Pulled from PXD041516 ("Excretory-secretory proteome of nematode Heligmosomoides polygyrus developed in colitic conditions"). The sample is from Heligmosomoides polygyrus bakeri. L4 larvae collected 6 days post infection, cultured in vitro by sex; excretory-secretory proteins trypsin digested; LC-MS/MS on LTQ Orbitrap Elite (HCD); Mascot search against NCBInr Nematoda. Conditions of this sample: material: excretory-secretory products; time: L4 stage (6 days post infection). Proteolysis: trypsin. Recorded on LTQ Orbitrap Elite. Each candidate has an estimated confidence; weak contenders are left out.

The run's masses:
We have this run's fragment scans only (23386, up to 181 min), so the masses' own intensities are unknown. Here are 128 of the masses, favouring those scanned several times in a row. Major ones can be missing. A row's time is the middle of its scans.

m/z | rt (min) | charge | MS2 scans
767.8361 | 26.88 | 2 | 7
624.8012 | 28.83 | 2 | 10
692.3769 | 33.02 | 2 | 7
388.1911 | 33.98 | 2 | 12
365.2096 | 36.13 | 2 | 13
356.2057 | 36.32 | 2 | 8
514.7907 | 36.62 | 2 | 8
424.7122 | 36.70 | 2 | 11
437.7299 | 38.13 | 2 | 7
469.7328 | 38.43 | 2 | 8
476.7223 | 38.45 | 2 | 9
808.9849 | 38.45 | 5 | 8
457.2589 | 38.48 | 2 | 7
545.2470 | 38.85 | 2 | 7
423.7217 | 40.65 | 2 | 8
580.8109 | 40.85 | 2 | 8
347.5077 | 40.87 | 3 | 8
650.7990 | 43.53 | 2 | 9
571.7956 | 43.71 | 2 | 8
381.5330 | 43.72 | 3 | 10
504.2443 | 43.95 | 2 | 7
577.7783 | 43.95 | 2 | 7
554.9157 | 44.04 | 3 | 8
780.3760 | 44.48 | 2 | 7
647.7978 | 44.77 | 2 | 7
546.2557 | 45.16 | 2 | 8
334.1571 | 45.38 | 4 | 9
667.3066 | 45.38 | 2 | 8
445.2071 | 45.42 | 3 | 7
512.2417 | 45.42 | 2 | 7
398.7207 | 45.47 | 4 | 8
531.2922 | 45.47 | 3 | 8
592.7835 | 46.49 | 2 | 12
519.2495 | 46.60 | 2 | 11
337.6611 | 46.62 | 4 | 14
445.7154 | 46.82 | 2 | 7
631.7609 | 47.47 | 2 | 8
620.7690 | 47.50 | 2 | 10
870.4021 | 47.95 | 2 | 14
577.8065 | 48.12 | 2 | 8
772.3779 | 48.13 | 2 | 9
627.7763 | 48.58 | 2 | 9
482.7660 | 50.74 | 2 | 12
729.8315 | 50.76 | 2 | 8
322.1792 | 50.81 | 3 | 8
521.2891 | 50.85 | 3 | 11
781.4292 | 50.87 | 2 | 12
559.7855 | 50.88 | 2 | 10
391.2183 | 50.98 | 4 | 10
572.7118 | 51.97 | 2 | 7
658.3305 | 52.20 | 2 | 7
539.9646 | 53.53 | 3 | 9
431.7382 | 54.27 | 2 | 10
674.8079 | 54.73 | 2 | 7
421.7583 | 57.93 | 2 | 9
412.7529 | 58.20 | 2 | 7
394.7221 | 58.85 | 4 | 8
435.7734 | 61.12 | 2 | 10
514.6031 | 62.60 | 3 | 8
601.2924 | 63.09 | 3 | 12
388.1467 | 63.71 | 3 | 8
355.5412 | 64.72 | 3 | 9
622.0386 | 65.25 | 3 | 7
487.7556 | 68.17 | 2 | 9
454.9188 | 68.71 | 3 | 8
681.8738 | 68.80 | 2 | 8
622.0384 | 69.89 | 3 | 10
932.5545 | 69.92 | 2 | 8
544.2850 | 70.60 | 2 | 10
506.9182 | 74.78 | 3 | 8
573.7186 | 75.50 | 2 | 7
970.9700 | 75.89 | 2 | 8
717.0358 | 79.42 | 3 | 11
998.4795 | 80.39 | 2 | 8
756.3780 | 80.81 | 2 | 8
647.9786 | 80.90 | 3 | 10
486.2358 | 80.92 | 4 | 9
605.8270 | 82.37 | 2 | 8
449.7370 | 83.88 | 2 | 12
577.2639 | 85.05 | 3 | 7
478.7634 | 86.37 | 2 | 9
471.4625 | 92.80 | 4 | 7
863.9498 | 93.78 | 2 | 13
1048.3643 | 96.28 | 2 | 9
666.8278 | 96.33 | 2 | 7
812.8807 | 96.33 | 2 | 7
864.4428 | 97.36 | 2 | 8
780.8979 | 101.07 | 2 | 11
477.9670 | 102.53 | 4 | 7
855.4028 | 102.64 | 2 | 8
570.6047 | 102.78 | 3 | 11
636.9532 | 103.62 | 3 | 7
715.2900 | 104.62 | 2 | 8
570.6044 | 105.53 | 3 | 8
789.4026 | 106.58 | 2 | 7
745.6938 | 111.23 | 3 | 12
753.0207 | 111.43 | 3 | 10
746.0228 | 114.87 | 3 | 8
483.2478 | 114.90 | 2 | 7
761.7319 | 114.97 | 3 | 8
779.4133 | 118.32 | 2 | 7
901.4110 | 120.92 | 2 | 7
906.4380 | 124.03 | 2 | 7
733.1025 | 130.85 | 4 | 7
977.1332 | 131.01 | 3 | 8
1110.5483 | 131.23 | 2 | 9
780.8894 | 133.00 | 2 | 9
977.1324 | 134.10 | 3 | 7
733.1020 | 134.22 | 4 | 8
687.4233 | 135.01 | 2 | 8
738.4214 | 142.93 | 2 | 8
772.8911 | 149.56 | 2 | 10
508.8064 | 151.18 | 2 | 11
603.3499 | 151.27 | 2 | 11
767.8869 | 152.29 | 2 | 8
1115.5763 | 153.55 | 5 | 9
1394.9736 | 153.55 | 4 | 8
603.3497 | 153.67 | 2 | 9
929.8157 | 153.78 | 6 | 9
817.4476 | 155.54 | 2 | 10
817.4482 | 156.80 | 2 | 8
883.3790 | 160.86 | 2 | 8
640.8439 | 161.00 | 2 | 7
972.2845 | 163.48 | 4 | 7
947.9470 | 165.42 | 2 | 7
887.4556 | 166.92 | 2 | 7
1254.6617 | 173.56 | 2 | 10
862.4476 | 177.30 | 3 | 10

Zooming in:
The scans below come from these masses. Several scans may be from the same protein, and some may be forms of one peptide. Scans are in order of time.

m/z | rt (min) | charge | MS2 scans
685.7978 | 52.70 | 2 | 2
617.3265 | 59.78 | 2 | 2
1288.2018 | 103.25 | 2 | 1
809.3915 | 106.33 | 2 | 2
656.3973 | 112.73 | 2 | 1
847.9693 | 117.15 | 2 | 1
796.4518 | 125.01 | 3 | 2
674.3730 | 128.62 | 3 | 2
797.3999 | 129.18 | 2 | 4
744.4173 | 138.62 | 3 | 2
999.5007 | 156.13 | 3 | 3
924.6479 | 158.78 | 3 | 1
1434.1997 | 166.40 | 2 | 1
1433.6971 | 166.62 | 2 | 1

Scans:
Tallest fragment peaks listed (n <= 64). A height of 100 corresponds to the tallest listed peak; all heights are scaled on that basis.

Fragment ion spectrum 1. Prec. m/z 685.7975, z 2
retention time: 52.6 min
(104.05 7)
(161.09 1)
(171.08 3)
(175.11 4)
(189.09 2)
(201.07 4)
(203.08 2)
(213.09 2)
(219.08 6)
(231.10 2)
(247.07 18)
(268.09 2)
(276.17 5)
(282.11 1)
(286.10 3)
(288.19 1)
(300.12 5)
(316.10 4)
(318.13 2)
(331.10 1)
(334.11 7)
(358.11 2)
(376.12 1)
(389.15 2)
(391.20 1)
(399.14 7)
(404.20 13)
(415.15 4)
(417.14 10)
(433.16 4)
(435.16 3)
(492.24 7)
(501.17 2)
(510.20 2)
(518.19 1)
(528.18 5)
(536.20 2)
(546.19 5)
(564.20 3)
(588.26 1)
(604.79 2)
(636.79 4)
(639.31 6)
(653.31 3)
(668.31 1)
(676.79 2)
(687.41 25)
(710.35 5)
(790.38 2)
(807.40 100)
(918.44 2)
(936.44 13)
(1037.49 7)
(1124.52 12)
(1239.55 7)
Explained peaks: 276.17 y2+ +TR; 492.24 y4+ +SE; 639.31 y5+ +F; 710.35 y6+ +A; 807.40 y7+ +P; 404.20 y7++; 936.44 y8+ +E; 1037.49 y9+ +T; 1124.52 y10+ +S; 1239.55 y11+ +D; 247.07 b2+ +MD; 334.11 b3+ +S; 435.16 b4+ +T; 564.20 b5+ +E; 790.38 y7-NH3+; 918.44 y8-H2O+; 417.14 b4-H2O+; 546.19 b5-H2O+; 219.08 a2+; 536.20 a5+; 676.79 parent-H2O++; 161.09 internal ST-CO; 171.08 internal ST-H2O; 189.09 internal ST; 231.10 internal TE; 300.12 internal STE-H2O; 318.13 internal STE; 433.16 internal DSTE; 104.05 imm(M)
Candidate: MDSTEPAFSETR
Match confidence: 99%

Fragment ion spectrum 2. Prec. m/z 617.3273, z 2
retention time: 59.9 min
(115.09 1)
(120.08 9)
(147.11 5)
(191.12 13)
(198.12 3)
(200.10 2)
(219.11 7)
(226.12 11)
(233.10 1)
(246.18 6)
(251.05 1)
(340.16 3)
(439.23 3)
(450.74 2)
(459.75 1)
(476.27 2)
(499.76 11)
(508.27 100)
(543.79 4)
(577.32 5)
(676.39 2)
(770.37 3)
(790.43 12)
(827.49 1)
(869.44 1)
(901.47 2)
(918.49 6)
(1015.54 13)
Explained peaks: 147.11 y1+ +K; 246.18 y2+ +V; 476.27 y4+ +TE; 577.32 y5+ +T; 676.39 y6+ +V; 790.43 y7+ +N; 918.49 y8+ +Q; 459.75 y8++; 1015.54 y9+ +P; 508.27 y9++; 543.79 y10++ +A; 219.11 b2+ +FA; 901.47 y8-NH3+; 450.74 y8-H2O++; 499.76 y9-NH3++; 191.12 a2+; 198.12 internal PQ-CO; 226.12 internal PQ; 340.16 internal PQN; 439.23 internal PQNV; 120.08 imm(F)
Candidate: FAPQNVTTEVK
Match confidence: 99%

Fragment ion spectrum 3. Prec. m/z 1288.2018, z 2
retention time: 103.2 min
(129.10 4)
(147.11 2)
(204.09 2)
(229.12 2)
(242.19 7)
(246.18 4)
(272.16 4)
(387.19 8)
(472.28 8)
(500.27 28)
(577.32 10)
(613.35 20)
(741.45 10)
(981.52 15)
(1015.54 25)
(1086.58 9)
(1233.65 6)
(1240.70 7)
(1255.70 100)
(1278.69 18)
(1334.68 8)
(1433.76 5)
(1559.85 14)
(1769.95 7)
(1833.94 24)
Explained peaks: 147.11 y1+ +K; 246.18 y2+ +V; 577.32 y5+ +TTE; 1015.54 y9+; 1086.58 y10+ +A; 1233.65 y11+ +F; 1334.68 y12+ +T; 1433.76 y13+ +V; 1833.94 y17+; 981.52 y18++ +K; 229.12 b2+ +VE; 387.19 b4+ +TG; 500.27 b5+ +I; 613.35 b6+ +I; 741.45 b7+ +K; 1240.70 b12+; 1559.85 b15+ +TFA; 129.10 y1-H2O+; 472.28 a5+; 1278.69 parent-H2O++; 242.19 internal IK; 272.16 internal TGI
Candidate: VETGIIKP[Oxidation]GMVVTFAPQNVTTEVK picked at isotope +1
Match confidence: 85%
Next best: VETGIIKPGM[Oxidation]VVTFAPQNVTTEVK picked at isotope +1 (15%)
These differ only in where the modification sits.

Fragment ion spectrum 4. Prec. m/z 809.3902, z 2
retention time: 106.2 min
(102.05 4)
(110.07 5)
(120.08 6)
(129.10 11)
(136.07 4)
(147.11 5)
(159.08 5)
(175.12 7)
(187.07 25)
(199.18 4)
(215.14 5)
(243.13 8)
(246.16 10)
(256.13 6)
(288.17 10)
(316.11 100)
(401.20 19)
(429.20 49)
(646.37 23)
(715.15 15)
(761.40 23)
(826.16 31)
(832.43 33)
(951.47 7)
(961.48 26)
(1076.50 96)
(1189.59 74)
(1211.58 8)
Explained peaks: 175.12 y1+ +R; 246.16 y2+ +A; 646.37 y6+; 761.40 y7+ +D; 832.43 y8+ +A; 961.48 y9+ +E; 1076.50 y10+ +D; 1189.59 y11+ +I; 187.07 b2+ +AD; 316.11 b3+ +E; 429.20 b4+ +I; 159.08 a2+; 401.20 a4+; 215.14 internal EI-CO; 243.13 internal EI; 102.05 imm(E)
Candidate: ADEIIDEADGIMVAR
Match confidence: 99%

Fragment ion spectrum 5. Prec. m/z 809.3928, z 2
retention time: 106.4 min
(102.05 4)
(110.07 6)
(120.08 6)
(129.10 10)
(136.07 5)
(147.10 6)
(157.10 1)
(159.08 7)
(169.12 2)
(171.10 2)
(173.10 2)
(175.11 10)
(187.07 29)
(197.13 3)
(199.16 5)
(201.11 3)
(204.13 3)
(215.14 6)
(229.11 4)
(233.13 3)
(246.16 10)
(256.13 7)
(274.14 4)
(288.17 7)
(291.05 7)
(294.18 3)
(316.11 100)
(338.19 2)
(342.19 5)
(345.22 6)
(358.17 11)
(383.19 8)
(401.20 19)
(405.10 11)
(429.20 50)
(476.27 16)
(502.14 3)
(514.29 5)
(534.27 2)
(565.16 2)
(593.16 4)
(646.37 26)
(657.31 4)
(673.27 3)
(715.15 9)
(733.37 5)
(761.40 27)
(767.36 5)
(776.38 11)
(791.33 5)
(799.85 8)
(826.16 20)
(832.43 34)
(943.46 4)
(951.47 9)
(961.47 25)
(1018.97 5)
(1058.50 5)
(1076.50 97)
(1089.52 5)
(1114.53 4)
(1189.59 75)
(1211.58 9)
The same precursor as scan 4 and at about the same time. The peaks in common include that scan's b4+, y2+, y6+, y7+, y8+, y9+, y10+ and y11+.
Explained peaks: 246.16 y2+ +AR; 345.22 y3+ +V; 476.27 y4+ +M; 646.37 y6+ +GI; 761.40 y7+ +D; 832.43 y8+ +A; 961.47 y9+ +E; 1076.50 y10+ +D; 1189.59 y11+ +I; 187.07 b2+ +AD; 316.11 b3+ +E; 429.20 b4+ +I; 657.31 b6+ +ID; 943.46 y9-H2O+; 1058.50 y10-H2O+; 401.20 a4+; 102.05 imm(E)
Candidate: ADEIIDEADGIMVAR
Match confidence: 99%

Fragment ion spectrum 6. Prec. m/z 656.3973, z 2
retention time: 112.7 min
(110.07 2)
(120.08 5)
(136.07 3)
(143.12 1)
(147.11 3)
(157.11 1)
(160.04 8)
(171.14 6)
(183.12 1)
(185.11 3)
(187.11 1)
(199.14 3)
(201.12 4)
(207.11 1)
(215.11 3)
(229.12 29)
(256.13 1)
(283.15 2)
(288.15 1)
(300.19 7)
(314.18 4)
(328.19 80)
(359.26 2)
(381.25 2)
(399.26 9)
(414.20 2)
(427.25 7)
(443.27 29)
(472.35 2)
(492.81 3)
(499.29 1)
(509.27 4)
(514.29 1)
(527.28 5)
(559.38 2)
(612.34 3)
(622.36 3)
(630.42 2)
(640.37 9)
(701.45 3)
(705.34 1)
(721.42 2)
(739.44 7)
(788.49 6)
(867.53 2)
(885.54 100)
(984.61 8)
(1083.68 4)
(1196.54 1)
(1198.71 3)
Explained peaks: 147.11 y1+ +K; 472.35 y4+ +LLV; 559.38 y5+ +S; 630.42 y6+ +A; 701.45 y7+ +A; 788.49 y8+ +S; 885.54 y9+ +P; 443.27 y9++; 984.61 y10+ +V; 492.81 y10++; 1083.68 y11+ +V; 1198.71 y12+ +D; 229.12 b2+ +ID; 328.19 b3+ +V; 427.25 b4+ +V; 867.53 y9-H2O+; 201.12 a2+; 300.19 a3+; 399.26 a4+; 199.14 internal VV; 414.20 internal PSAAS; 527.28 internal PSAASL
Candidate: IDVVPSAASLLVK
Match confidence: 99%

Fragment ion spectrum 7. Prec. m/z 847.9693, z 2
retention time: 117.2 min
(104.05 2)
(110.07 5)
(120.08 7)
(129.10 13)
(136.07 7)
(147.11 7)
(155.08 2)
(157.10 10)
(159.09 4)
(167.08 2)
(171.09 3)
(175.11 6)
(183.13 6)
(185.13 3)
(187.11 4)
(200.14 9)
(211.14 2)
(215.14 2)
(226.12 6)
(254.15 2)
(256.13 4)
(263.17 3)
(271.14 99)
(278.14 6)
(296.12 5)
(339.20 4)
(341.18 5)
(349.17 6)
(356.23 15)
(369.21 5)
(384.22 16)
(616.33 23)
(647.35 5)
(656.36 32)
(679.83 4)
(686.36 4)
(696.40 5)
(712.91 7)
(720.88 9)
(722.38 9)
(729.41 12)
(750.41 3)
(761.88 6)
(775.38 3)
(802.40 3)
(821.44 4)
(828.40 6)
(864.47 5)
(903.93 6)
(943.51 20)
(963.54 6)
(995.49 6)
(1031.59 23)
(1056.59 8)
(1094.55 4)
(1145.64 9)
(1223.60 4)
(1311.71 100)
Explained peaks: 147.11 y1+ +K; 349.17 y3+ +SD; 616.33 y6+ +PAV; 729.41 y7+ +L; 943.51 y9+ +VD; 1056.59 y10+ +I; 1311.71 y13+ +PGT; 656.36 y13++; 712.91 y14++ +L; 157.10 b2+ +GV; 271.14 b3+ +N; 384.22 b4+ +L; 647.35 y13-H2O++; 129.10 a2+; 356.23 a4+; 155.08 internal PG; 187.11 internal VS; 211.14 internal LP; 215.14 internal TI; 256.13 internal PGT; 369.21 internal LPGT
Candidate: GVNLPGTIVDLPAVSDK
Match confidence: 99%

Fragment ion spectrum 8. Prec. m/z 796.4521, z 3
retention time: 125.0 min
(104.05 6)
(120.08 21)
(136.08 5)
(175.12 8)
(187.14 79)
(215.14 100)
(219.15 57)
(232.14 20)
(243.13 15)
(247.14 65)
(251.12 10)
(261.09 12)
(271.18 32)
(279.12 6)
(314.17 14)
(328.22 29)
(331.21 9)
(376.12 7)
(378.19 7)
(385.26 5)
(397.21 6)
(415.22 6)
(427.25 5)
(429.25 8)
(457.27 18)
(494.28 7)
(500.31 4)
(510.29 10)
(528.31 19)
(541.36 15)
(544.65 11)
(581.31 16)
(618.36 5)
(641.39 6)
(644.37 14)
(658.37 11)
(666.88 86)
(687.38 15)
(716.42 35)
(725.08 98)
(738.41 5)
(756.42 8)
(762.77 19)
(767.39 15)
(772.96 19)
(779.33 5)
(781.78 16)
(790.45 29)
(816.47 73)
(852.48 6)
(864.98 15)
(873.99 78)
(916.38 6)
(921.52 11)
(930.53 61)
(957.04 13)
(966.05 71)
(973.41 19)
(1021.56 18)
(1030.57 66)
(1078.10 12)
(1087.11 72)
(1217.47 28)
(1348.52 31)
Explained peaks: 175.12 y1+ +R; 385.26 y3+ +PL; 541.36 y4+ +R; 271.18 y4++; 618.36 y10++; 666.88 y11++ +P; 716.42 y12++ +V; 772.96 y13++ +I; 816.47 y14++ +S; 873.99 y15++ +D; 930.53 y16++ +L; 966.05 y17++ +A; 1030.57 y18++ +E; 687.38 y18+++; 1087.11 y19++ +L; 725.08 y19+++; 762.77 y20+++ +L; 215.14 b2+ +TL; 328.22 b3+ +L; 457.27 b4+ +E; 528.31 b5+ +A; 641.39 b6+ +L; 756.42 b7+ +D; 658.37 y11-NH3++; 864.98 y15-H2O++; 921.52 y16-H2O++; 957.04 y17-H2O++; 1021.56 y18-H2O++; 1078.10 y19-H2O++; 510.29 b5-H2O+; 187.14 a2+; 500.31 a5+; 790.45 parent-H2O+++; 243.13 internal LE; 314.17 internal LEA; 415.22 internal DSIV; 427.25 internal LLEA
Candidate: TLLEALDSIVPPQRPTDRPLR
Match confidence: 99%

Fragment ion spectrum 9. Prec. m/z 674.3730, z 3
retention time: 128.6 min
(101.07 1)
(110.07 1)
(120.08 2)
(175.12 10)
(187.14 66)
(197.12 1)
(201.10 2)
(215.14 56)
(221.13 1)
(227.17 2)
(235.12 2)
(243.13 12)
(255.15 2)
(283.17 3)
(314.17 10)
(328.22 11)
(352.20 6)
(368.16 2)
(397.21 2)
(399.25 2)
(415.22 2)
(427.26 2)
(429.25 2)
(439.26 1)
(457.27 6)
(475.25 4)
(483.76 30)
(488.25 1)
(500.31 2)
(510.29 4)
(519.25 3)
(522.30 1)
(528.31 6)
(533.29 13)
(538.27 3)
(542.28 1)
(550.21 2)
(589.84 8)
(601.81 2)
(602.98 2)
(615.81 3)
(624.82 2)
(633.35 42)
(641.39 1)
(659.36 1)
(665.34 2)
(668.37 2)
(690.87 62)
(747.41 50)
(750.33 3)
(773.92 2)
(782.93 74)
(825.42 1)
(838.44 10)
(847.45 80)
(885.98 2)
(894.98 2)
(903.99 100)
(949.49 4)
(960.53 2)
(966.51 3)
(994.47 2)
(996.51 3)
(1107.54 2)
Against scan 8, this peptide measures about 366.24 Da lighter. The peaks in common include scan 8's b2+, b3+, b4+, b5+, b6+ and y1+. Moved by the same mass, divided by the ion's charge: scan 8's y11++ to 483.76 (y8++ here), y12++ to 533.29 (y9++ here), y13++ to 589.84 (y10++ here), y14++ to 633.35 (y11++ here), y15++ to 690.87 (y12++ here).
Explained peaks: 175.12 y1+ +R; 488.25 y4+ +PTD; 966.51 y8+; 483.76 y8++; 533.29 y9++ +V; 589.84 y10++ +I; 633.35 y11++ +S; 690.87 y12++ +D; 747.41 y13++ +L; 782.93 y14++ +A; 847.45 y15++ +E; 903.99 y16++ +L; 960.53 y17++ +L; 215.14 b2+ +TL; 328.22 b3+ +L; 457.27 b4+ +E; 528.31 b5+ +A; 641.39 b6+ +L; 949.49 y8-NH3+; 475.25 y8-NH3++; 773.92 y14-H2O++; 838.44 y15-H2O++; 894.98 y16-H2O++; 439.26 b4-H2O+; 510.29 b5-H2O+; 187.14 a2+; 668.37 parent-H2O+++; 227.17 internal LL; 243.13 internal LE; 314.17 internal LEA; 415.22 internal DSIV; 427.26 internal LLEA; 101.07 imm(Q)
Candidate: TLLEALDSIVPPQRPTDR
Match confidence: 99%

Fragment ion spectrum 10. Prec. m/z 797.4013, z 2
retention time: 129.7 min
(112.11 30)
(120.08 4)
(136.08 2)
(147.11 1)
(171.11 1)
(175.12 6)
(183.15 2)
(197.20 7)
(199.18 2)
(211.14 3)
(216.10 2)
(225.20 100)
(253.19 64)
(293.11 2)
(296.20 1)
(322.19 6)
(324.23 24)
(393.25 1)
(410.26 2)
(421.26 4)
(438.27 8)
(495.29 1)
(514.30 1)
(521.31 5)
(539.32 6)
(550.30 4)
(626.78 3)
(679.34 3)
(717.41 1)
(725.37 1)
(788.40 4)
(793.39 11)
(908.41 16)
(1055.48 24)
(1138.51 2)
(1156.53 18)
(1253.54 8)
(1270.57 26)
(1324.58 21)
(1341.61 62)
Explained peaks: no ion series assigned
Candidate: unknown

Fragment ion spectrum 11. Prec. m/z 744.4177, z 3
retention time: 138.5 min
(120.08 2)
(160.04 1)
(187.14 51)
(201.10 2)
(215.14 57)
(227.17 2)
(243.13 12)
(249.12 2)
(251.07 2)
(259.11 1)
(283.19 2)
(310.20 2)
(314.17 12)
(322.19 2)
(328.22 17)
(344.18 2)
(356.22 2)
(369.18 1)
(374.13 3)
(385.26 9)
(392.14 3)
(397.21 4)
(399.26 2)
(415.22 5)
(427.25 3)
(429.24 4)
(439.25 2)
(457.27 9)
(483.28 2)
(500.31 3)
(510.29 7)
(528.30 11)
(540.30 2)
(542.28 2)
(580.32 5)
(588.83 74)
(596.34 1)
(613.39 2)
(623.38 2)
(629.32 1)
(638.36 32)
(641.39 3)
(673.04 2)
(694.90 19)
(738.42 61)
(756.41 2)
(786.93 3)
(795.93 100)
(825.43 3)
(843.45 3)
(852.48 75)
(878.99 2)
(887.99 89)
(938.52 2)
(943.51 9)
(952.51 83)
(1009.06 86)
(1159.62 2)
Relative to scan 8, this peptide measures about 156.10 Da lighter. The peaks in common include that scan's b2+, b3+, b4+, b5+, b6+ and b7+. Moved by the same mass, divided by the ion's charge: that scan's y4+ to 385.26 (y3+ here), y10++ to 540.30 (y9++ here), y11++ to 588.83 (y10++ here), y12++ to 638.36 (y11++ here), y13++ to 694.90 (y12++ here).
Explained peaks: 385.26 y3+ +RPL; 540.30 y9++; 588.83 y10++ +P; 638.36 y11++ +V; 694.90 y12++ +I; 738.42 y13++ +S; 795.93 y14++ +D; 852.48 y15++ +L; 887.99 y16++ +A; 952.51 y17++ +E; 1009.06 y18++ +L; 673.04 y18+++; 215.14 b2+ +TL; 328.22 b3+ +L; 457.27 b4+ +E; 528.30 b5+ +A; 641.39 b6+ +L; 756.41 b7+ +D; 843.45 b8+ +S; 1159.62 y10-NH3+; 580.32 y10-NH3++; 786.93 y14-H2O++; 878.99 y16-H2O++; 943.51 y17-H2O++; 439.25 b4-H2O+; 510.29 b5-H2O+; 623.38 b6-H2O+; 825.43 b8-H2O+; 938.52 b9-H2O+; 187.14 a2+; 613.39 a6+; 227.17 internal LL; 243.13 internal LE; 314.17 internal LEA; 356.22 internal LLE; 415.22 internal DSIV; 427.25 internal LLEA
Candidate: TLLEALDSIVPPQRPTDRPL
Match confidence: 99%

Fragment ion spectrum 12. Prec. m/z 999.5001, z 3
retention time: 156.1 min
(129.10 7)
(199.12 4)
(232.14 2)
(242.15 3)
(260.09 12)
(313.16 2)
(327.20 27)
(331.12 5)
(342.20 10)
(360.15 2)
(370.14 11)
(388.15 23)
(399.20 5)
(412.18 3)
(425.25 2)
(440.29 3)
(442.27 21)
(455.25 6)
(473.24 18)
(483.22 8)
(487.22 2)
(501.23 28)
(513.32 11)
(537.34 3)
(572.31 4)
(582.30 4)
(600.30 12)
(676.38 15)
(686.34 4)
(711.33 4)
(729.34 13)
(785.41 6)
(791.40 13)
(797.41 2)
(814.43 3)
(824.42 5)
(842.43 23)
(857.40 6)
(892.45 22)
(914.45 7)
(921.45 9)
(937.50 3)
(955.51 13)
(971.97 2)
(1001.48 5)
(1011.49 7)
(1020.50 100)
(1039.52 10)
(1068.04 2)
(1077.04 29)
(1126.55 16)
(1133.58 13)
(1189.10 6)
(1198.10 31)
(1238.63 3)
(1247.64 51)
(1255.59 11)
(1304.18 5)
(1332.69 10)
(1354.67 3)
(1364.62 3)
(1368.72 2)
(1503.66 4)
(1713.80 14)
Explained peaks: 232.14 y2+ +GR; 442.27 y4+ +PL; 513.32 y5+ +A; 676.38 y6+ +Y; 791.40 y7+ +D; 892.45 y8+ +T; 1039.52 y9+ +F; 1126.55 y10+ +S; 1255.59 y11+ +E; 1354.67 y12+ +V; 1503.66 y13+ +C[Methylthio]; 1713.80 y15+ +PL; 857.40 y15++; 921.45 y16++ +K; 971.97 y17++ +T; 1020.50 y18++ +P; 1077.04 y19++ +I; 1133.58 y20++ +L; 1198.10 y21++ +E; 1247.64 y22++ +V; 1304.18 y23++ +I; 1332.69 y24++ +G; 260.09 b3+ +SGD; 331.12 b4+ +A; 388.15 b5+ +G; 501.23 b6+ +I; 600.30 b7+ +V; 729.34 b8+ +E; 842.43 b9+ +L; 955.51 b10+ +I; 425.25 y4-NH3+; 1011.49 y18-H2O++; 1068.04 y19-H2O++; 1189.10 y21-H2O++; 1238.63 y22-H2O++; 370.14 b5-H2O+; 483.22 b6-H2O+; 711.33 b8-H2O+; 824.42 b9-H2O+; 937.50 b10-H2O+; 473.24 a6+; 572.31 a7+; 814.43 a9+; 242.15 internal AGI; 327.20 internal PTK; 440.29 internal IPTK; 537.34 internal PTKPL; 686.34 internal PTKPLC[Methylthio]
Candidate: SGDAGIVELIPTKPLC[Methylthio]VESFTDYAPLGR picked at isotope +2
Match confidence: 90%

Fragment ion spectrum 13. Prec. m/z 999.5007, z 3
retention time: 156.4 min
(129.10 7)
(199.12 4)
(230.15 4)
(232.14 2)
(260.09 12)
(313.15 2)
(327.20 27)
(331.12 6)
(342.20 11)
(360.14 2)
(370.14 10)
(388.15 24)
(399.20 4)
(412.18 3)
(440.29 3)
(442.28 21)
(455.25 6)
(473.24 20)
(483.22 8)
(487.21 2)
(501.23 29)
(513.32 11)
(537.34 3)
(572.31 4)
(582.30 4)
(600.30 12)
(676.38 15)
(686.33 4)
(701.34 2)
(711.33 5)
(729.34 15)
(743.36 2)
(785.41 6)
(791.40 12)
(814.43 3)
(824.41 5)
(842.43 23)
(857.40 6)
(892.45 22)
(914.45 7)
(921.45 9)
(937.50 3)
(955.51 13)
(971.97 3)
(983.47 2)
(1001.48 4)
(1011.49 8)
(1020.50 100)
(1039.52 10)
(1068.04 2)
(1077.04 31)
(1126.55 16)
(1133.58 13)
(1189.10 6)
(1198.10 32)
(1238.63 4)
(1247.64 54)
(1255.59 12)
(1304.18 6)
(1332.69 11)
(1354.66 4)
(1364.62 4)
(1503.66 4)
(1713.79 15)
Explained peaks: 232.14 y2+ +GR; 442.28 y4+ +PL; 513.32 y5+ +A; 676.38 y6+ +Y; 791.40 y7+ +D; 892.45 y8+ +T; 1039.52 y9+ +F; 1126.55 y10+ +S; 1255.59 y11+ +E; 1354.66 y12+ +V; 1503.66 y13+ +C[Methylthio]; 1713.79 y15+ +PL; 857.40 y15++; 921.45 y16++ +K; 971.97 y17++ +T; 1020.50 y18++ +P; 1077.04 y19++ +I; 1133.58 y20++ +L; 1198.10 y21++ +E; 1247.64 y22++ +V; 1304.18 y23++ +I; 1332.69 y24++ +G; 260.09 b3+ +SGD; 331.12 b4+ +A; 388.15 b5+ +G; 501.23 b6+ +I; 600.30 b7+ +V; 729.34 b8+ +E; 842.43 b9+ +L; 955.51 b10+ +I; 1011.49 y18-H2O++; 1068.04 y19-H2O++; 1189.10 y21-H2O++; 1238.63 y22-H2O++; 370.14 b5-H2O+; 483.22 b6-H2O+; 711.33 b8-H2O+; 824.41 b9-H2O+; 937.50 b10-H2O+; 473.24 a6+; 572.31 a7+; 701.34 a8+; 814.43 a9+; 327.20 internal PTK; 440.29 internal IPTK; 537.34 internal PTKPL; 686.33 internal PTKPLC[Methylthio]
Candidate: SGDAGIVELIPTKPLC[Methylthio]VESFTDYAPLGR picked at isotope +2
Match confidence: 99%

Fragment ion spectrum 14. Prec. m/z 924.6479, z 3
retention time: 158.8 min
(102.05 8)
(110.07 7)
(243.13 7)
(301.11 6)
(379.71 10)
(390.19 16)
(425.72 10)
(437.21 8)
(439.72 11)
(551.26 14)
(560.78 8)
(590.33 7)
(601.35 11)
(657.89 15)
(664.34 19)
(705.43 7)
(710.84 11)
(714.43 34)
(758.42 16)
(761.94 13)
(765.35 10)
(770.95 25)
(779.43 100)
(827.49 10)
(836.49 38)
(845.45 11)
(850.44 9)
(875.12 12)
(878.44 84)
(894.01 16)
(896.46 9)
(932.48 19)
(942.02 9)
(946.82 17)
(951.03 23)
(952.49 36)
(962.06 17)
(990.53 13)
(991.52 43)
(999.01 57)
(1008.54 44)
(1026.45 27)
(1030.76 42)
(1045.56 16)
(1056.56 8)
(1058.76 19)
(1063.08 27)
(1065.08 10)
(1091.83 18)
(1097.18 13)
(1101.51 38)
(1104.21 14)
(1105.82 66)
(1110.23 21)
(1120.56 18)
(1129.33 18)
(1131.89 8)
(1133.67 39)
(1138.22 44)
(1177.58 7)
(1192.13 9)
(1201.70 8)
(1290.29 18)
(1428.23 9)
Explained peaks: no ion series assigned
Candidate: unknown

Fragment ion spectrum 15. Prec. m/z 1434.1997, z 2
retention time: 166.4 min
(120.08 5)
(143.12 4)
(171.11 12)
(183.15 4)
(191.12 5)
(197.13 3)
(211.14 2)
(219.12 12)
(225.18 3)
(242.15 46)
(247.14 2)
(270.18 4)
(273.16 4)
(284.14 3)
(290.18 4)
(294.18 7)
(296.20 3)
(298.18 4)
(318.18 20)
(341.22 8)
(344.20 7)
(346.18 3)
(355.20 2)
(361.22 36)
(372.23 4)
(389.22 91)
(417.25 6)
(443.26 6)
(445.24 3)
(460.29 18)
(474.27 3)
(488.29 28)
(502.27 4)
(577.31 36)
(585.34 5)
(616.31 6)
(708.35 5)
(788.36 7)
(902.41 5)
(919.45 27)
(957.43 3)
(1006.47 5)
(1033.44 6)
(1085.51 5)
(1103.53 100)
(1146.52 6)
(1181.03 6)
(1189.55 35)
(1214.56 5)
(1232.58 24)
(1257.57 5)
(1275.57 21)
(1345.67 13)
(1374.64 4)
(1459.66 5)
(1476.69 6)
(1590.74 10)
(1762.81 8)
Explained peaks: 294.18 y2+ +FK; 577.31 y4+ +PW; 708.35 y5+ +M; 919.45 y7+ +PN; 1006.47 y8+ +S; 1103.53 y9+ +P; 1232.58 y10+ +E; 1345.67 y11+ +L; 1476.69 y12+ +M; 1590.74 y13+ +N; 1189.55 y21++; 171.11 b2+ +AV; 242.15 b3+ +A; 389.22 b4+ +F; 488.29 b5+ +V; 585.34 b6+ +P; 902.41 y7-NH3+; 1214.56 y10-H2O+; 1181.03 y21-NH3++; 143.12 a2+; 361.22 a4+; 460.29 a5+; 183.15 internal PI-CO; 197.13 internal VP; 211.14 internal PI; 247.14 internal FV; 284.14 internal PW; 298.18 internal PIS; 318.18 internal VAF; 344.20 internal FVP; 355.20 internal PISG; 417.25 internal VAFV; 502.27 internal PISGF; 616.31 internal PISGFN; 120.08 imm(F)
Candidate: AVAFVPISGFNGDNMLEPSPNMPWFK picked at isotope +2
Match confidence: 99%

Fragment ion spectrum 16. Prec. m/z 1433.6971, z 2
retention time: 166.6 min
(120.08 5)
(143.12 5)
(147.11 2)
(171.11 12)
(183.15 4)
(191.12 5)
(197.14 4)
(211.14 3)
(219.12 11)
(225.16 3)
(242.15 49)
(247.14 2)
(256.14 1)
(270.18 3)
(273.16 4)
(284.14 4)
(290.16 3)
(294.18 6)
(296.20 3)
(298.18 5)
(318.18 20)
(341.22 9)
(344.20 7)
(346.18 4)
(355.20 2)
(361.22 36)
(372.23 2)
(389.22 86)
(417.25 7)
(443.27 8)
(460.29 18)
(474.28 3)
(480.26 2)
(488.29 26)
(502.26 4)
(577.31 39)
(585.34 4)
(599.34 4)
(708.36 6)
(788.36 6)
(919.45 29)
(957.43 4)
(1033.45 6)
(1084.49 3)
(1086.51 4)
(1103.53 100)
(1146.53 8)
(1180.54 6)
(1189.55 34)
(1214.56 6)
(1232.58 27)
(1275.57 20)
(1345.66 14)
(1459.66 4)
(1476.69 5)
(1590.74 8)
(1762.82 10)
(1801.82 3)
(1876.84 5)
Explained peaks: 147.11 y1+ +K; 294.18 y2+ +F; 480.26 y3+ +W; 577.31 y4+ +P; 708.36 y5+ +M; 919.45 y7+ +PN; 1103.53 y9+ +PS; 1232.58 y10+ +E; 1345.66 y11+ +L; 1476.69 y12+ +M; 1590.74 y13+ +N; 1876.84 y16+ +NGD; 1084.49 y19++ +SGF; 1189.55 y21++ +PI; 171.11 b2+ +AV; 242.15 b3+ +A; 389.22 b4+ +F; 488.29 b5+ +V; 585.34 b6+ +P; 1086.51 y9-NH3+; 1214.56 y10-H2O+; 1459.66 y12-NH3+; 1180.54 y21-H2O++; 143.12 a2+; 361.22 a4+; 460.29 a5+; 183.15 internal PI-CO; 211.14 internal PI; 247.14 internal FV; 256.14 internal PW-CO; 284.14 internal PW; 298.18 internal PIS; 318.18 internal VAF; 344.20 internal FVP; 355.20 internal PISG; 417.25 internal VAFV; 502.26 internal PISGF; 120.08 imm(F)
Candidate: AVAFVPISGFNGDNMLEPSPNMPWFK picked at isotope +1
Match confidence: 99%

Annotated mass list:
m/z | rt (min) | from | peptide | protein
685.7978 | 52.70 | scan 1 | MDSTEPAFSETR | Elongation factor 1-alpha (A0A183GHW9)
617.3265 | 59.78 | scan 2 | FAPQNVTTEVK | Elongation factor 1-alpha (A0A183GHW9)
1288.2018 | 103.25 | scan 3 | VETGIIKP[Oxidation]GMVVTFAPQNVTTEVK picked at isotope +1 (site uncertain) | Elongation factor 1-alpha (A0A183GHW9)
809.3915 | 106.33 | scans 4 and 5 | ADEIIDEADGIMVAR | Pyruvate kinase (A0A183G9X8)
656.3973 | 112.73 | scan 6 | IDVVPSAASLLVK | Large ribosomal subunit protein uL11 (A0A183FNI7)
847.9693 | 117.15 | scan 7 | GVNLPGTIVDLPAVSDK | Pyruvate kinase (A0A183G9X8)
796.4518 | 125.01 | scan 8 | TLLEALDSIVPPQRPTDRPLR | Elongation factor 1-alpha (A0A183GHW9)
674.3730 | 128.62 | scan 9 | TLLEALDSIVPPQRPTDR | Elongation factor 1-alpha (A0A183GHW9)
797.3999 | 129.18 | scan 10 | no label | -
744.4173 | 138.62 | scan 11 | TLLEALDSIVPPQRPTDRPL | Elongation factor 1-alpha (A0A183GHW9)
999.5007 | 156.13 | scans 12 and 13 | SGDAGIVELIPTKPLC[Methylthio]VESFTDYAPLGR picked at isotope +2 | Elongation factor 1-alpha (A0A183GHW9)
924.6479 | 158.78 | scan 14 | no label | -
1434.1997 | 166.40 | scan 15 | AVAFVPISGFNGDNMLEPSPNMPWFK picked at isotope +2 | Elongation factor 1-alpha (A0A183GHW9)
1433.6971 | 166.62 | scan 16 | AVAFVPISGFNGDNMLEPSPNMPWFK picked at isotope +1 | Elongation factor 1-alpha (A0A183GHW9)

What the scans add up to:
- Scans 1, 2, 3, 8, 9, 11, 12, 13, 15 and 16: 8 peptides of Elongation factor 1-alpha (HPBE_LOCUS22187, A0A183GHW9). These scans cover residues 107-118, 139-164, 179-199, 219-242 and 348-375 of its 416 residues.
- Scans 4, 5 and 7: 2 peptides of Pyruvate kinase (HPBE_LOCUS18774, A0A183G9X8). These scans cover residues 62-78 and 134-148 of its 372 residues.